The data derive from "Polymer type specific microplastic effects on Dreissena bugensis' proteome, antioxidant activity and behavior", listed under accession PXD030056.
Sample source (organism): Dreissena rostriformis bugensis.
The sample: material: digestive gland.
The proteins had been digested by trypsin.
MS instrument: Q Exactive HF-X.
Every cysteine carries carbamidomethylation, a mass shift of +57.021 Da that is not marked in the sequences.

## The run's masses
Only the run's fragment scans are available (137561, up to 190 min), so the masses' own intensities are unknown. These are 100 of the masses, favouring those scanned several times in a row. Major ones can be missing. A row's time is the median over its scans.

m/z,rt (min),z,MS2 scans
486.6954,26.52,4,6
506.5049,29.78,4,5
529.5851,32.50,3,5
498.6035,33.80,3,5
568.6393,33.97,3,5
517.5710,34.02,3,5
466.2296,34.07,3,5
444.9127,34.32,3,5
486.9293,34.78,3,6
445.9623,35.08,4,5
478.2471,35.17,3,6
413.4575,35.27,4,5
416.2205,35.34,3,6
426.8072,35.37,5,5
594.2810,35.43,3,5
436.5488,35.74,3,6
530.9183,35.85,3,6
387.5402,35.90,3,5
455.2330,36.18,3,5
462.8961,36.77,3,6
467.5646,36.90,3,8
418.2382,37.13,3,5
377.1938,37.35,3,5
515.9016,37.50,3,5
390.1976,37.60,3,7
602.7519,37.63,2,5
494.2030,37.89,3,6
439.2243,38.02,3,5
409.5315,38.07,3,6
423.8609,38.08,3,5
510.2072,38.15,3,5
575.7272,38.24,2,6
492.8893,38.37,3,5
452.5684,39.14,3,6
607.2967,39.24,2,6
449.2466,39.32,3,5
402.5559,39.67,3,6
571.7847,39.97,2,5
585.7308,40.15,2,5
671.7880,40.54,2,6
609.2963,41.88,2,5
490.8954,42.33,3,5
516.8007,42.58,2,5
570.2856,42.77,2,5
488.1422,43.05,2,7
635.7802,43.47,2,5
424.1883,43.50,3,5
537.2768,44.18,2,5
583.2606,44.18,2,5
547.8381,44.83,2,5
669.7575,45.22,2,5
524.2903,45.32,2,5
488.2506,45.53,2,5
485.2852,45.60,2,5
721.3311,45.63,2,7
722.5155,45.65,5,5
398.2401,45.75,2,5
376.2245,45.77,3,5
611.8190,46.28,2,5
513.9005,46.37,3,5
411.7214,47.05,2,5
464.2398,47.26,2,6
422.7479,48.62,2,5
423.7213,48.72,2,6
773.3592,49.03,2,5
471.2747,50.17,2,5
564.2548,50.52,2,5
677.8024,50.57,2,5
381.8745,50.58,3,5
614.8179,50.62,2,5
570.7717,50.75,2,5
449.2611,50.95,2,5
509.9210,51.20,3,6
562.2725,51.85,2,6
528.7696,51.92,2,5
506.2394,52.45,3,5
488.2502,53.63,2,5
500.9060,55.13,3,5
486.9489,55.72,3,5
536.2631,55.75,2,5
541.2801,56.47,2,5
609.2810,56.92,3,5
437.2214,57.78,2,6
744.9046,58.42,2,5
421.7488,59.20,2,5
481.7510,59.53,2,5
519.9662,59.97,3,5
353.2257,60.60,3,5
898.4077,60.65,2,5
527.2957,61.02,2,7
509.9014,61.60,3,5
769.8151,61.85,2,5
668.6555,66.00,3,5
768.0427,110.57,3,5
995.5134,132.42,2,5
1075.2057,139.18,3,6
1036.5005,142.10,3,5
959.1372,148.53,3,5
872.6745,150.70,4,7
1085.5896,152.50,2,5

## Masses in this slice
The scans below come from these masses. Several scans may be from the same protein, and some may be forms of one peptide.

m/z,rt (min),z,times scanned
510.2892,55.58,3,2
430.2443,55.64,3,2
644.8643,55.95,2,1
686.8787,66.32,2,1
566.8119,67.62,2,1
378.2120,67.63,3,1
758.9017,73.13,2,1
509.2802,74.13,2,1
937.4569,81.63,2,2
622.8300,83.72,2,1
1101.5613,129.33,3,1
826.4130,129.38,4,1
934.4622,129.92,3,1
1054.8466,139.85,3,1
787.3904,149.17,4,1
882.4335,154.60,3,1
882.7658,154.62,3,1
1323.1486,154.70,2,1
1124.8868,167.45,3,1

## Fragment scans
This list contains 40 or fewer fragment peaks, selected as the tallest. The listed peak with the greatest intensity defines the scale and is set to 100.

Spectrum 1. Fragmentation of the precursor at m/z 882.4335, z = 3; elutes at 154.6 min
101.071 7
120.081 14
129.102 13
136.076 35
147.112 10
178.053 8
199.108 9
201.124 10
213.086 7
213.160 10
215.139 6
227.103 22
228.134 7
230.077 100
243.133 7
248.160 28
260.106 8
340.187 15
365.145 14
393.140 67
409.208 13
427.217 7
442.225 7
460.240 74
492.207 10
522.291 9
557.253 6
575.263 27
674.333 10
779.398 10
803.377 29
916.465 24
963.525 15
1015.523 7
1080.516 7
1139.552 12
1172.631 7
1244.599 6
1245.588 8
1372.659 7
Rank 1: DNYVPEISLLEQNDVIEVDPDTK
Match confidence: 0.99
Protein: Small ribosomal subunit protein eS17 (DPMN_113043, A0A9D4QQB1, Dreissena polymorpha)
Peaks accounted for:
y1 147.112
y2 248.160
y4 460.240
y5 575.263
y6 674.333
y7 803.377
y8 916.465
y9 1015.523
y11 1244.599
y12 1372.659
b2 230.077
b3 393.140
b4 492.207
y1-H2O 129.102
y4-H2O 442.225
y5-H2O 557.253
a3 365.145
int PE-CO 199.108
int IS 201.124
int DP 213.086
int VI 213.160
int EI-CO 215.139
int PE 227.103
int EI 243.133
int PEI 340.187
int PEIS 427.217
Imm-Q 101.071
Imm-Y 136.076

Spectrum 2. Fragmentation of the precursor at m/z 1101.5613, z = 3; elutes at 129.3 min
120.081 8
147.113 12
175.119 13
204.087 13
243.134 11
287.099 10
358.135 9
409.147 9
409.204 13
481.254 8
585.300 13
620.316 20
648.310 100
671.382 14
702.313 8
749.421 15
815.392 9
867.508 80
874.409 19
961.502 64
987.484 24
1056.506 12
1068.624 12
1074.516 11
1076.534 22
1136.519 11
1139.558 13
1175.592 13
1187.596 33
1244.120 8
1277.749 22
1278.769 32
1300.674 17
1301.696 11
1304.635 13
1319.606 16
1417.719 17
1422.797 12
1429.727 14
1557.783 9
Rank 1: RDNYVPEISLLEQNDVIEVDPDTKEMLK
Match confidence: 0.90
Protein: Small ribosomal subunit protein eS17 (DPMN_113043, A0A9D4QQB1, Dreissena polymorpha)
Peaks accounted for:
y1 147.113
y6 749.421
y8 961.502
y8 2+ 481.254
y9 1076.534
y10 1175.592
y11 1304.635
y12 1417.719
b5 648.310
b7 874.409
b8 987.484
b9 1074.516
b10 1187.596
b11 1300.674
b12 1429.727
b13 1557.783
b9-H2O 1056.506
b10-H2O 2+ 585.300
b23-NH3 2+ 1319.606
a5 620.316
int EI 243.134
int QND 358.135
int PDTKEM 702.313

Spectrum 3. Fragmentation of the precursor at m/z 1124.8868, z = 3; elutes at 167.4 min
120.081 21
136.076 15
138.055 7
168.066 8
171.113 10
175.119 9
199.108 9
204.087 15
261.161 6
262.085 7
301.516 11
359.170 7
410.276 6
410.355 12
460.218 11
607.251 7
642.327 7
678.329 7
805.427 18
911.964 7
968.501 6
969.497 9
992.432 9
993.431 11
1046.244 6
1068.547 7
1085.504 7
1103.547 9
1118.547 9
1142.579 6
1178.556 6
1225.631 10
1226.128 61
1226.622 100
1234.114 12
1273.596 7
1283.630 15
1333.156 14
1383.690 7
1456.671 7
Rank 1: none found

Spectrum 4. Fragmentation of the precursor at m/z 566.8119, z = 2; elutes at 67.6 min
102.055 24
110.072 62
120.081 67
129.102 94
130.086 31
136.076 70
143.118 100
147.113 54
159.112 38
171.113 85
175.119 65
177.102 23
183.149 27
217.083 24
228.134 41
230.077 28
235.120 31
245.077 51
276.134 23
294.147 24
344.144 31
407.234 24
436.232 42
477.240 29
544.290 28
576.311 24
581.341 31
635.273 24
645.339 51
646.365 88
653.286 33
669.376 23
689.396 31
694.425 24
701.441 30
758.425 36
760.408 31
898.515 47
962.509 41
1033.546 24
Rank 1: VAGFLTHLM(ox)K
Match confidence: 0.99
Protein: Small ribosomal subunit protein eS17 (DPMN_113043, A0A9D4QQB1, Dreissena polymorpha)
Peaks accounted for:
y1 147.113
y2 294.147
y3 407.234
y4 544.290
y5 645.339
y6 758.425
y8 962.509
y9 1033.546
b2 171.113
b3 228.134
y1-H2O 129.102
y1-NH3 130.086
y5-CH4SO 581.341
y6-CH4SO 694.425
y8-CH4SO 898.515
a2 143.118
int AGF 276.134
Imm-H 110.072
Imm-F 120.081

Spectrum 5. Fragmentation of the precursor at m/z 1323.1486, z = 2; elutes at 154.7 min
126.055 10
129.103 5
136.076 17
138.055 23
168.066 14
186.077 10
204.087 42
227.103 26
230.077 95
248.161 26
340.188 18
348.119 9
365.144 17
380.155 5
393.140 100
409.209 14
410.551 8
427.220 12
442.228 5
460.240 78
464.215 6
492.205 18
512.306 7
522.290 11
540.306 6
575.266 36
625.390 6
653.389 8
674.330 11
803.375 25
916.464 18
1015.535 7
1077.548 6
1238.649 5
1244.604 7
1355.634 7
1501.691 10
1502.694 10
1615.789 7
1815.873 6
Same neutral mass as scan 1, in a different charge state and at about the same time. Shared peaks include scan 1's y2, y4, y5, y6, y7, y8, y9 and y11.
Rank 1: DNYVPEISLLEQNDVIEVDPDTK
Match confidence: 0.99
Protein: Small ribosomal subunit protein eS17 (DPMN_113043, A0A9D4QQB1, Dreissena polymorpha)
Peaks accounted for:
y2 248.161
y4 460.240
y5 575.266
y6 674.330
y7 803.375
y8 916.464
y9 1015.535
y11 1244.604
y13 1501.691
y19 2+ 1077.548
b2 230.077
b3 393.140
b4 492.205
y1-H2O 129.103
y4-H2O 442.228
y12-NH3 1355.634
a3 365.144
a4 464.215
int PE 227.103
int PEI 340.188
int PEIS 427.220
int PEISL 540.306
int PEISLL 653.389
Imm-Y 136.076
y13 iso1 1502.694

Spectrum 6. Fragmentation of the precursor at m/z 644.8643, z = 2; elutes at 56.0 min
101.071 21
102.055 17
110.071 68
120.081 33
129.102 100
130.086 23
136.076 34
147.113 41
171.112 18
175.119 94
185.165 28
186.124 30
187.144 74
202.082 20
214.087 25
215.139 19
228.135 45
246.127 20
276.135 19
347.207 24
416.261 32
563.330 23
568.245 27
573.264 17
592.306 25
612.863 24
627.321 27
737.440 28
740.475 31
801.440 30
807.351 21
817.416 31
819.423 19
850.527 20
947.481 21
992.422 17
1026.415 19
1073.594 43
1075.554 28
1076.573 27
Against scan 4, the neutral mass is about 156.10 Da heavier. Recurring here: scan 4's b2 and b3. Shifted by that mass: scan 4's y3 to 563.330 (y4 here), y5 to 801.440 (y6 here).
Rank 1: VAGFLTHLM(ox)KR
Match confidence: 0.95
Protein: Small ribosomal subunit protein eS17 (DPMN_113043, A0A9D4QQB1, Dreissena polymorpha)
Peaks accounted for:
y1 175.119
y4 563.330
y6 801.440
b2 171.112
b3 228.135
y6-CH4SO 737.440
y7-CH4SO 850.527
prec-CH4SO 2+ 612.863
int AGF 276.135
Imm-H 110.071
Imm-F 120.081

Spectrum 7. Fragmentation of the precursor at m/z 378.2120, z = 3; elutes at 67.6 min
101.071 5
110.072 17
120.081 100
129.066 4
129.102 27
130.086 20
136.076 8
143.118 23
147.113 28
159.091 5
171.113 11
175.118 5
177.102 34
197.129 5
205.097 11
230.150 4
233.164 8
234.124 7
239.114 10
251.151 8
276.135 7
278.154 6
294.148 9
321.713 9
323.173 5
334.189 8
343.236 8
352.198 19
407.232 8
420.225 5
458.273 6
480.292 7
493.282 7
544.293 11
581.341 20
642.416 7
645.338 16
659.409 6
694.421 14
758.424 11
Same neutral mass as scan 4, in a different charge state and at about the same time. Recurring here: scan 4's b2, y1, y2, y3, y4, y5 and y6.
Rank 1: VAGFLTHLM(ox)K
Match confidence: 0.99
Protein: Small ribosomal subunit protein eS17 (DPMN_113043, A0A9D4QQB1, Dreissena polymorpha)
Peaks accounted for:
y1 147.113
y2 294.148
y3 407.232
y4 544.293
y5 645.338
y5 2+ 323.173
y6 758.424
b2 171.113
y1-H2O 129.102
y1-NH3 130.086
y2-CH4SO 230.150
y2-H2O 276.135
y3-CH4SO 343.236
y4-CH4SO 480.292
y5-CH4SO 581.341
y6-CH4SO 694.421
a2 143.118
int AG-CO 101.071
int AG 129.066
int GF-CO 177.102
int GF 205.097
int TH 239.114
int HL 251.151
int LTH-H2O 334.189
int LTH 352.198
Imm-H 110.072
Imm-F 120.081

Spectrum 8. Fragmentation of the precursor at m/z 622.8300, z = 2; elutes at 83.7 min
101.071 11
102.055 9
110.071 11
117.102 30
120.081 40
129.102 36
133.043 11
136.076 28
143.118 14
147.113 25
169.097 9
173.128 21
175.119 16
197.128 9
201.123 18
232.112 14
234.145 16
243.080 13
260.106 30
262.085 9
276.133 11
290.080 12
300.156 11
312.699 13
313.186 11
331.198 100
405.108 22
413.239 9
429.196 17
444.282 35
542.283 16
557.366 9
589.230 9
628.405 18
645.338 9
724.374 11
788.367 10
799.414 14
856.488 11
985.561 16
Rank 1: VCEDIAILPSK
Match confidence: 0.99
Protein: Small ribosomal subunit protein eS17 (DPMN_113043, A0A9D4QQB1, Dreissena polymorpha)
Peaks accounted for:
y1 147.113
y2 234.145
y3 331.198
y4 444.282
y5 557.366
y6 628.405
y9 985.561
b2 260.106
y1-H2O 129.102
y3-H2O 313.186
a2 232.112
int DIA 300.156
int CED 405.108
int DIAI 413.239
int EDIA 429.196
Imm-E 102.055
Imm-C(cam) 133.043

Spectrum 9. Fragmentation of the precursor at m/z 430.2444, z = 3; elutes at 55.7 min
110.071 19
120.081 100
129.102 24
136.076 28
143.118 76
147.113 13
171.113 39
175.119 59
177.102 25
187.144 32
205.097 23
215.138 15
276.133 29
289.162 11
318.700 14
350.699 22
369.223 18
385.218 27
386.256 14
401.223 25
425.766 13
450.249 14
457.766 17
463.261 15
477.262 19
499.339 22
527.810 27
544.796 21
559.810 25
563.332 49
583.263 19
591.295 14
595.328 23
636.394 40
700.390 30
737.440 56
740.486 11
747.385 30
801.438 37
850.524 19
The same neutral mass as scan 6, in a different charge state and at about the same time. Shared peaks include scan 6's b2, y1, y4 and y6.
Rank 1: VAGFLTHLM(ox)KR
Match confidence: 0.99
Protein: Small ribosomal subunit protein eS17 (DPMN_113043, A0A9D4QQB1, Dreissena polymorpha)
Peaks accounted for:
y1 175.119
y3 450.249
y4 563.332
y5 700.390
y5 2+ 350.699
y6 801.438
y6 2+ 401.223
y7 2+ 457.766
y9 2+ 559.810
y10 2+ 595.328
b2 171.113
y5-CH4SO 636.394
y5-CH4SO 2+ 318.700
y6-CH4SO 737.440
y6-CH4SO 2+ 369.223
y7-CH4SO 850.524
y7-CH4SO 2+ 425.766
y9-CH4SO 2+ 527.810
a2 143.118
int GF-CO 177.102
int LT-CO 187.144
int GF 205.097
int LT 215.138
int AGF 276.133
Imm-H 110.071
Imm-F 120.081

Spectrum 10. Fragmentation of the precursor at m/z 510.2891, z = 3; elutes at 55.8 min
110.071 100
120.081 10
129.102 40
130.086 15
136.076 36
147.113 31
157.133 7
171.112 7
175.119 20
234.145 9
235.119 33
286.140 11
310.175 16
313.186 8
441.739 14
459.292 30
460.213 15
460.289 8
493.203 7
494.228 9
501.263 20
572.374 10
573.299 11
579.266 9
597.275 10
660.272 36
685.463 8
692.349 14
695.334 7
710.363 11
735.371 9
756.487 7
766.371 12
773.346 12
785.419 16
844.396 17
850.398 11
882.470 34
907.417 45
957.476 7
Rank 1: RVCEDIAILPSKK
Match confidence: 0.99
Protein: Small ribosomal subunit protein eS17 (DPMN_113043, A0A9D4QQB1, Dreissena polymorpha)
Peaks accounted for:
y1 147.113
y4 459.292
y5 572.374
y6 685.463
y7 756.487
b5 660.272
b6 773.346
b7 844.396
b8 957.476
y1-H2O 129.102
y1-NH3 130.086
b2-NH3 2+ 120.081
int PSK 313.186

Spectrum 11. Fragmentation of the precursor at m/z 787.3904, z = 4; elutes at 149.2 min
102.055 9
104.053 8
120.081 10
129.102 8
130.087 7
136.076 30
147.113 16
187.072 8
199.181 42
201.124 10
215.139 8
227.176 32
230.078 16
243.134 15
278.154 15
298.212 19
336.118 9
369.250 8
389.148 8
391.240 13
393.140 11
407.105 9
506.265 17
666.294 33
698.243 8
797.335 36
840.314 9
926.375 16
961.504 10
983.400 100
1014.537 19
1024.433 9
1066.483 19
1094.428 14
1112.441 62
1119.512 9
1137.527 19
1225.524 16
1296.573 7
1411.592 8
Relative to scan 5, this peptide measures about 501.25 Da heavier. Recurring here: that scan's b2 and b3. Shifted by that mass: scan 5's y4 to 961.504 (y8 here).
Rank 1: DNYVPEISLLEQNDVIEVDPDTKEMLK
Match confidence: 0.60
Protein: Small ribosomal subunit protein eS17 (DPMN_113043, A0A9D4QQB1, Dreissena polymorpha), if the peptide is right
Peaks accounted for:
y1 147.113
y3 391.240
y8 961.504
y13 3+ 506.265
b2 230.078
b3 393.140
y1-H2O 129.102
y1-NH3 130.087
Imm-E 102.055
Imm-M 104.053
Imm-Y 136.076

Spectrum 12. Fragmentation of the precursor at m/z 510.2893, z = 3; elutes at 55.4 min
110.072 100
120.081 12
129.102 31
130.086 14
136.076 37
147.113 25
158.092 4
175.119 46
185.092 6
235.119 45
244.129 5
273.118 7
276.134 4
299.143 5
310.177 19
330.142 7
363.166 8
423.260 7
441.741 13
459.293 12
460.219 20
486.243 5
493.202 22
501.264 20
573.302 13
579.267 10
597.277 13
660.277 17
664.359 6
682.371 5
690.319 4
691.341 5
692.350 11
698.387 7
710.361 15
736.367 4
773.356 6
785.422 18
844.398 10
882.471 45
The same precursor as scan 10 and at about the same time. The peaks in common include that scan's b5, b6, b7, y1 and y4.
Rank 1: RVCEDIAILPSKK
Match confidence: 0.90
Protein: Small ribosomal subunit protein eS17 (DPMN_113043, A0A9D4QQB1, Dreissena polymorpha)
Peaks accounted for:
y1 147.113
y4 459.293
b5 660.277
b6 773.356
b7 844.398
y1-H2O 129.102
y1-NH3 130.086
b2-NH3 2+ 120.081

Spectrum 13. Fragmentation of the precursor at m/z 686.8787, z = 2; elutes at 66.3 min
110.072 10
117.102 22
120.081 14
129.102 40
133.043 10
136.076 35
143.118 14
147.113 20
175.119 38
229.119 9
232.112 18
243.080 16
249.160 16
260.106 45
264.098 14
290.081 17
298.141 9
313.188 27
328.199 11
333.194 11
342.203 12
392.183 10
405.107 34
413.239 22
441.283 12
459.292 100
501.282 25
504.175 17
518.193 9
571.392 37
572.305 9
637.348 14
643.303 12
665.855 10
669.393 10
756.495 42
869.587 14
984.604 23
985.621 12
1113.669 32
Compared with scan 8, the neutral mass is about 128.10 Da heavier. Shared peaks include scan 8's b2 and y1. Moved by the same mass: that scan's y3 to 459.292 (y4 here), y6 to 756.495 (y7 here), y9 to 1113.669 (y10 here).
Rank 1: VCEDIAILPSKK
Match confidence: 0.99
Protein: Small ribosomal subunit protein eS17 (DPMN_113043, A0A9D4QQB1, Dreissena polymorpha)
Peaks accounted for:
y1 147.113
y4 459.292
y7 756.495
y8 869.587
y9 984.604
y10 1113.669
y11 2+ 637.348
b2 260.106
b4 504.175
y1-H2O 129.102
y4-H2O 441.283
a2 232.112
int PSK 313.188
int CED 405.107
int DIAI 413.239
int CEDI 518.193
Imm-C(cam) 133.043

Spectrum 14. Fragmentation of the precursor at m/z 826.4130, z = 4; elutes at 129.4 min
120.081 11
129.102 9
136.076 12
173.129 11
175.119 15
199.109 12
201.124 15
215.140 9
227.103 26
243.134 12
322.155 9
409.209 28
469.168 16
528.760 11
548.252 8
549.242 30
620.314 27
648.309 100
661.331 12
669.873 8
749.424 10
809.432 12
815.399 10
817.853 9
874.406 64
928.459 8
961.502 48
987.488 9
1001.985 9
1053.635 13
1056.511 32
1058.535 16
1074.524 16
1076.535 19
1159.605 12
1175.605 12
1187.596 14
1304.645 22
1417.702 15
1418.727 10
The same neutral mass as scan 2, at another charge and at about the same time. Recurring here: that scan's b8, b9, b10, y6, y8, y9, y10 and y11.
Rank 1: RDNYVPEISLLEQNDVIEVDPDTKEMLK
Match confidence: 0.99
Protein: Small ribosomal subunit protein eS17 (DPMN_113043, A0A9D4QQB1, Dreissena polymorpha)
Peaks accounted for:
y6 749.424
y8 961.502
y9 1076.535
y10 1175.605
y11 1304.645
y17 2+ 1001.985
y18 2+ 1058.535
b4 549.242
b5 648.309
b7 874.406
b8 987.488
b9 1074.524
b10 1187.596
b24 3+ 928.459
y1-H2O 129.102
b9-H2O 1056.511
b9-H2O 2+ 528.760
a5 620.314
a10 1159.605
int IS-CO 173.129
int PE-CO 199.109
int IS 201.124
int EI-CO 215.140
int PE 227.103
int EI 243.134
Imm-Y 136.076

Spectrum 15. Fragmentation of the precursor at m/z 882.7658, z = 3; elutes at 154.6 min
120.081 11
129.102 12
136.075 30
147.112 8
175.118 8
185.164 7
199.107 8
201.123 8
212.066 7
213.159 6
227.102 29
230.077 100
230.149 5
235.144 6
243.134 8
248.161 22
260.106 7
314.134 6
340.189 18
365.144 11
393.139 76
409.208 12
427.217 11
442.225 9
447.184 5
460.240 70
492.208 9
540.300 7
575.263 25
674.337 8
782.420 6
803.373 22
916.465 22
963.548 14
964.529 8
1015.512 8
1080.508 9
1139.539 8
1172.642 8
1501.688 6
Rank 1: DNYVPEISLLEQNDVIEVDPDTK with an M+1 precursor
Match confidence: 0.98
Protein: Small ribosomal subunit protein eS17 (DPMN_113043, A0A9D4QQB1, Dreissena polymorpha)
Peaks accounted for:
y1 147.112
y2 248.161
y4 460.240
y5 575.263
y6 674.337
y7 803.373
y8 916.465
y9 1015.512
y13 1501.688
b2 230.077
b3 393.139
b4 492.208
y1-H2O 129.102
y2-H2O 230.149
y4-H2O 442.225
b2-H2O 212.066
a3 365.144
int VI-CO 185.164
int PE-CO 199.107
int IS 201.123
int VI 213.159
int PE 227.102
int EI 243.134
int PDT 314.134
int PEIS 427.217
int PEISL 540.300
Imm-Y 136.075

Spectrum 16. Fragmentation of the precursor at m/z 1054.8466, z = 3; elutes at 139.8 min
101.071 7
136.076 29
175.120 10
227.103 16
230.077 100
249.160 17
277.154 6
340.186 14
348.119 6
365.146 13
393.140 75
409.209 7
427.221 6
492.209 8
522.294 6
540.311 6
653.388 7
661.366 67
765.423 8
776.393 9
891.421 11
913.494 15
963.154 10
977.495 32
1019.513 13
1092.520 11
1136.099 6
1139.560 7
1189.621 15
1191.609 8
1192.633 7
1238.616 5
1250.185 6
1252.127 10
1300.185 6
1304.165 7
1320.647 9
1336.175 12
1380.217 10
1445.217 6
Compared with scan 5, the neutral mass is about 517.24 Da heavier. Shared peaks include scan 5's b2, b3 and b4. Moved by the same mass, divided by the ion's charge: scan 5's y4 to 977.495 (y8 here), y5 to 1092.520 (y9 here), y19 2+ to 1336.175 (y23 2+ here).
Rank 1: DNYVPEISLLEQNDVIEVDPDTKEM(ox)LK
Match confidence: 0.90
Protein: Small ribosomal subunit protein eS17 (DPMN_113043, A0A9D4QQB1, Dreissena polymorpha)
Peaks accounted for:
y6 765.423
y8 977.495
y9 1092.520
y10 1191.609
y11 1320.647
y23 2+ 1336.175
b2 230.077
b3 393.140
b4 492.209
y8-CH4SO 913.494
a3 365.146
int PE 227.103
int PEI 340.186
int PEIS 427.221
int PEISLL 653.388
Imm-Q 101.071
Imm-Y 136.076

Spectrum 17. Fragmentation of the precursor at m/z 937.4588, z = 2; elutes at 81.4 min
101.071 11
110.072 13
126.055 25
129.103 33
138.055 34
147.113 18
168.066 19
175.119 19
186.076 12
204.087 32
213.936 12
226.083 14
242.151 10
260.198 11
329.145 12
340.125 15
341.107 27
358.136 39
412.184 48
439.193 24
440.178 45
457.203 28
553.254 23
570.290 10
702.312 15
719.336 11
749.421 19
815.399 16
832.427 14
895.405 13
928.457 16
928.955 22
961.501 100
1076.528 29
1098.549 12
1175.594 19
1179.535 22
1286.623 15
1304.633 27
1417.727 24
Against scan 14, the neutral mass is about 1428.72 Da lighter. The peaks in common include that scan's y6, y8, y9, y10 and y11.
Rank 1: QNDVIEVDPDTKEMLK
Match confidence: 0.99
Protein: Small ribosomal subunit protein eS17 (DPMN_113043, A0A9D4QQB1, Dreissena polymorpha)
Peaks accounted for:
y1 147.113
y2 260.198
y6 749.421
y8 961.501
y9 1076.528
y10 1175.594
y11 1304.633
y12 1417.727
b3 358.136
b4 457.203
b5 570.290
y1-H2O 129.103
y11-H2O 1286.623
b2-NH3 226.083
b3-H2O 340.125
b3-NH3 341.107
b4-H2O 439.193
b4-NH3 440.178
b5-NH3 553.254
b8-H2O 895.405
a1 101.071
prec-H2O 2+ 928.457
prec-NH3 2+ 928.955
int NDV 329.145
int PDTKEM 702.312

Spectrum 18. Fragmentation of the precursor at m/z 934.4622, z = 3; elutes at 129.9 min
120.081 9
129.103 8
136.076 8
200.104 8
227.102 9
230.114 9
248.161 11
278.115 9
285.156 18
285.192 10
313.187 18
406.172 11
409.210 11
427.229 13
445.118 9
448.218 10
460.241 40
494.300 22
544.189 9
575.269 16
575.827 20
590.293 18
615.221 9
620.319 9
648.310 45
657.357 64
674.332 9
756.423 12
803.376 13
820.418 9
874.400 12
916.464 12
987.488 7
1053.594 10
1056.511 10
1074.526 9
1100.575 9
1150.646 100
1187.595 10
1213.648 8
Compared with scan 5, the neutral mass is about 156.08 Da heavier. Recurring here: that scan's y2, y4, y5, y6, y7 and y8.
Rank 1: RDNYVPEISLLEQNDVIEVDPDTK
Match confidence: 0.90
Protein: Small ribosomal subunit protein eS17 (DPMN_113043, A0A9D4QQB1, Dreissena polymorpha)
Peaks accounted for:
y2 248.161
y4 460.241
y5 575.269
y6 674.332
y7 803.376
y8 916.464
b5 648.310
b7 874.400
b8 987.488
b9 1074.526
b10 1187.595
y1-H2O 129.103
b9-H2O 1056.511
a5 620.319
Imm-Y 136.076

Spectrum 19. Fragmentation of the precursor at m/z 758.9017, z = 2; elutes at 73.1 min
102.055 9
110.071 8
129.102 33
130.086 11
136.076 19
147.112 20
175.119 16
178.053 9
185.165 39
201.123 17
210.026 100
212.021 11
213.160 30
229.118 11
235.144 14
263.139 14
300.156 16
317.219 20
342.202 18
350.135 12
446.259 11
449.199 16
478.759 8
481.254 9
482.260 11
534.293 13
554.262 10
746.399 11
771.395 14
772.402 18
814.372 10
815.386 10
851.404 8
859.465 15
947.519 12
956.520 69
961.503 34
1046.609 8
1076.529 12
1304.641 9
Against scan 17, this peptide measures about 357.11 Da lighter. Recurring here: scan 17's y1, y8, y9 and y11.
Rank 1: VIEVDPDTKEMLK
Match confidence: 0.85
Protein: Small ribosomal subunit protein eS17 (DPMN_113043, A0A9D4QQB1, Dreissena polymorpha)
Peaks accounted for:
y1 147.112
y8 961.503
y8 2+ 481.254
y9 1076.529
y11 1304.641
b2 213.160
b3 342.202
y1-H2O 129.102
y1-NH3 130.086
a2 185.165
Imm-E 102.055

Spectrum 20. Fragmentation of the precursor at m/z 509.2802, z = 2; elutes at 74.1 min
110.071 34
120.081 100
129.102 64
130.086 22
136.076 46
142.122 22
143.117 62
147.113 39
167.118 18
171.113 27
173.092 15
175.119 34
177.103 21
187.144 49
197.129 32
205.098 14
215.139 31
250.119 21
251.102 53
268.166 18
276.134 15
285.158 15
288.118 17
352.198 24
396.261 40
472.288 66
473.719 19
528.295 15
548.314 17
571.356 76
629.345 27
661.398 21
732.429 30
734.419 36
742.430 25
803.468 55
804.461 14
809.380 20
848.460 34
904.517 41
Rank 1: AGFLTHLMK
Match confidence: 0.80
Protein: Small ribosomal subunit protein eS17 (DPMN_113043, A0A9D4QQB1, Dreissena polymorpha), if the peptide is right
Peaks accounted for:
y1 147.113
y4 528.295
y5 629.345
y6 742.430
b3 276.134
y1-H2O 129.102
y1-NH3 130.086
int LTH 352.198
Imm-H 110.071
Imm-F 120.081

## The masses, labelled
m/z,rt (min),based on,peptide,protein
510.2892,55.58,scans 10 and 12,RVCEDIAILPSKK,Small ribosomal subunit protein eS17 (A0A9D4QQB1)
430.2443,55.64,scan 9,VAGFLTHLM(ox)KR,Small ribosomal subunit protein eS17 (A0A9D4QQB1)
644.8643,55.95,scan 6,VAGFLTHLM(ox)KR,Small ribosomal subunit protein eS17 (A0A9D4QQB1)
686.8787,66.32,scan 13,VCEDIAILPSKK,Small ribosomal subunit protein eS17 (A0A9D4QQB1)
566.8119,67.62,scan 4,VAGFLTHLM(ox)K,Small ribosomal subunit protein eS17 (A0A9D4QQB1)
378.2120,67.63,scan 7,VAGFLTHLM(ox)K,Small ribosomal subunit protein eS17 (A0A9D4QQB1)
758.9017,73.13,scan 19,VIEVDPDTKEMLK,Small ribosomal subunit protein eS17 (A0A9D4QQB1)
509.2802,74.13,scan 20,AGFLTHLMK (uncertain),"Small ribosomal subunit protein eS17 (A0A9D4QQB1), if the peptide is right"
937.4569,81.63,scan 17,QNDVIEVDPDTKEMLK,Small ribosomal subunit protein eS17 (A0A9D4QQB1)
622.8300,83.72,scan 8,VCEDIAILPSK,Small ribosomal subunit protein eS17 (A0A9D4QQB1)
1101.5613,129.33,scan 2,RDNYVPEISLLEQNDVIEVDPDTKEMLK,Small ribosomal subunit protein eS17 (A0A9D4QQB1)
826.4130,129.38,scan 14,RDNYVPEISLLEQNDVIEVDPDTKEMLK,Small ribosomal subunit protein eS17 (A0A9D4QQB1)
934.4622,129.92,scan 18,RDNYVPEISLLEQNDVIEVDPDTK,Small ribosomal subunit protein eS17 (A0A9D4QQB1)
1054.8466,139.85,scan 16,DNYVPEISLLEQNDVIEVDPDTKEM(ox)LK,Small ribosomal subunit protein eS17 (A0A9D4QQB1)
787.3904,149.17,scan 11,DNYVPEISLLEQNDVIEVDPDTKEMLK (uncertain),"Small ribosomal subunit protein eS17 (A0A9D4QQB1), if the peptide is right"
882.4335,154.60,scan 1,DNYVPEISLLEQNDVIEVDPDTK,Small ribosomal subunit protein eS17 (A0A9D4QQB1)
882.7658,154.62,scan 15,DNYVPEISLLEQNDVIEVDPDTK with an M+1 precursor,Small ribosomal subunit protein eS17 (A0A9D4QQB1)
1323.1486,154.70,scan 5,DNYVPEISLLEQNDVIEVDPDTK,Small ribosomal subunit protein eS17 (A0A9D4QQB1)
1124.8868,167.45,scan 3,unknown,-

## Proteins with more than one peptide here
- Scans 1, 2, 4, 5, 6, 7, 8, 9, 10, 12, 13, 14, 15, 16, 17, 18 and 19: 11 peptides of Small ribosomal subunit protein eS17 (DPMN_113043, A0A9D4QQB1, Dreissena polymorpha). These scans cover residues 33-45, 50-60 and 81-108 of its 146 residues. Scans 11 and 20 may belong here too.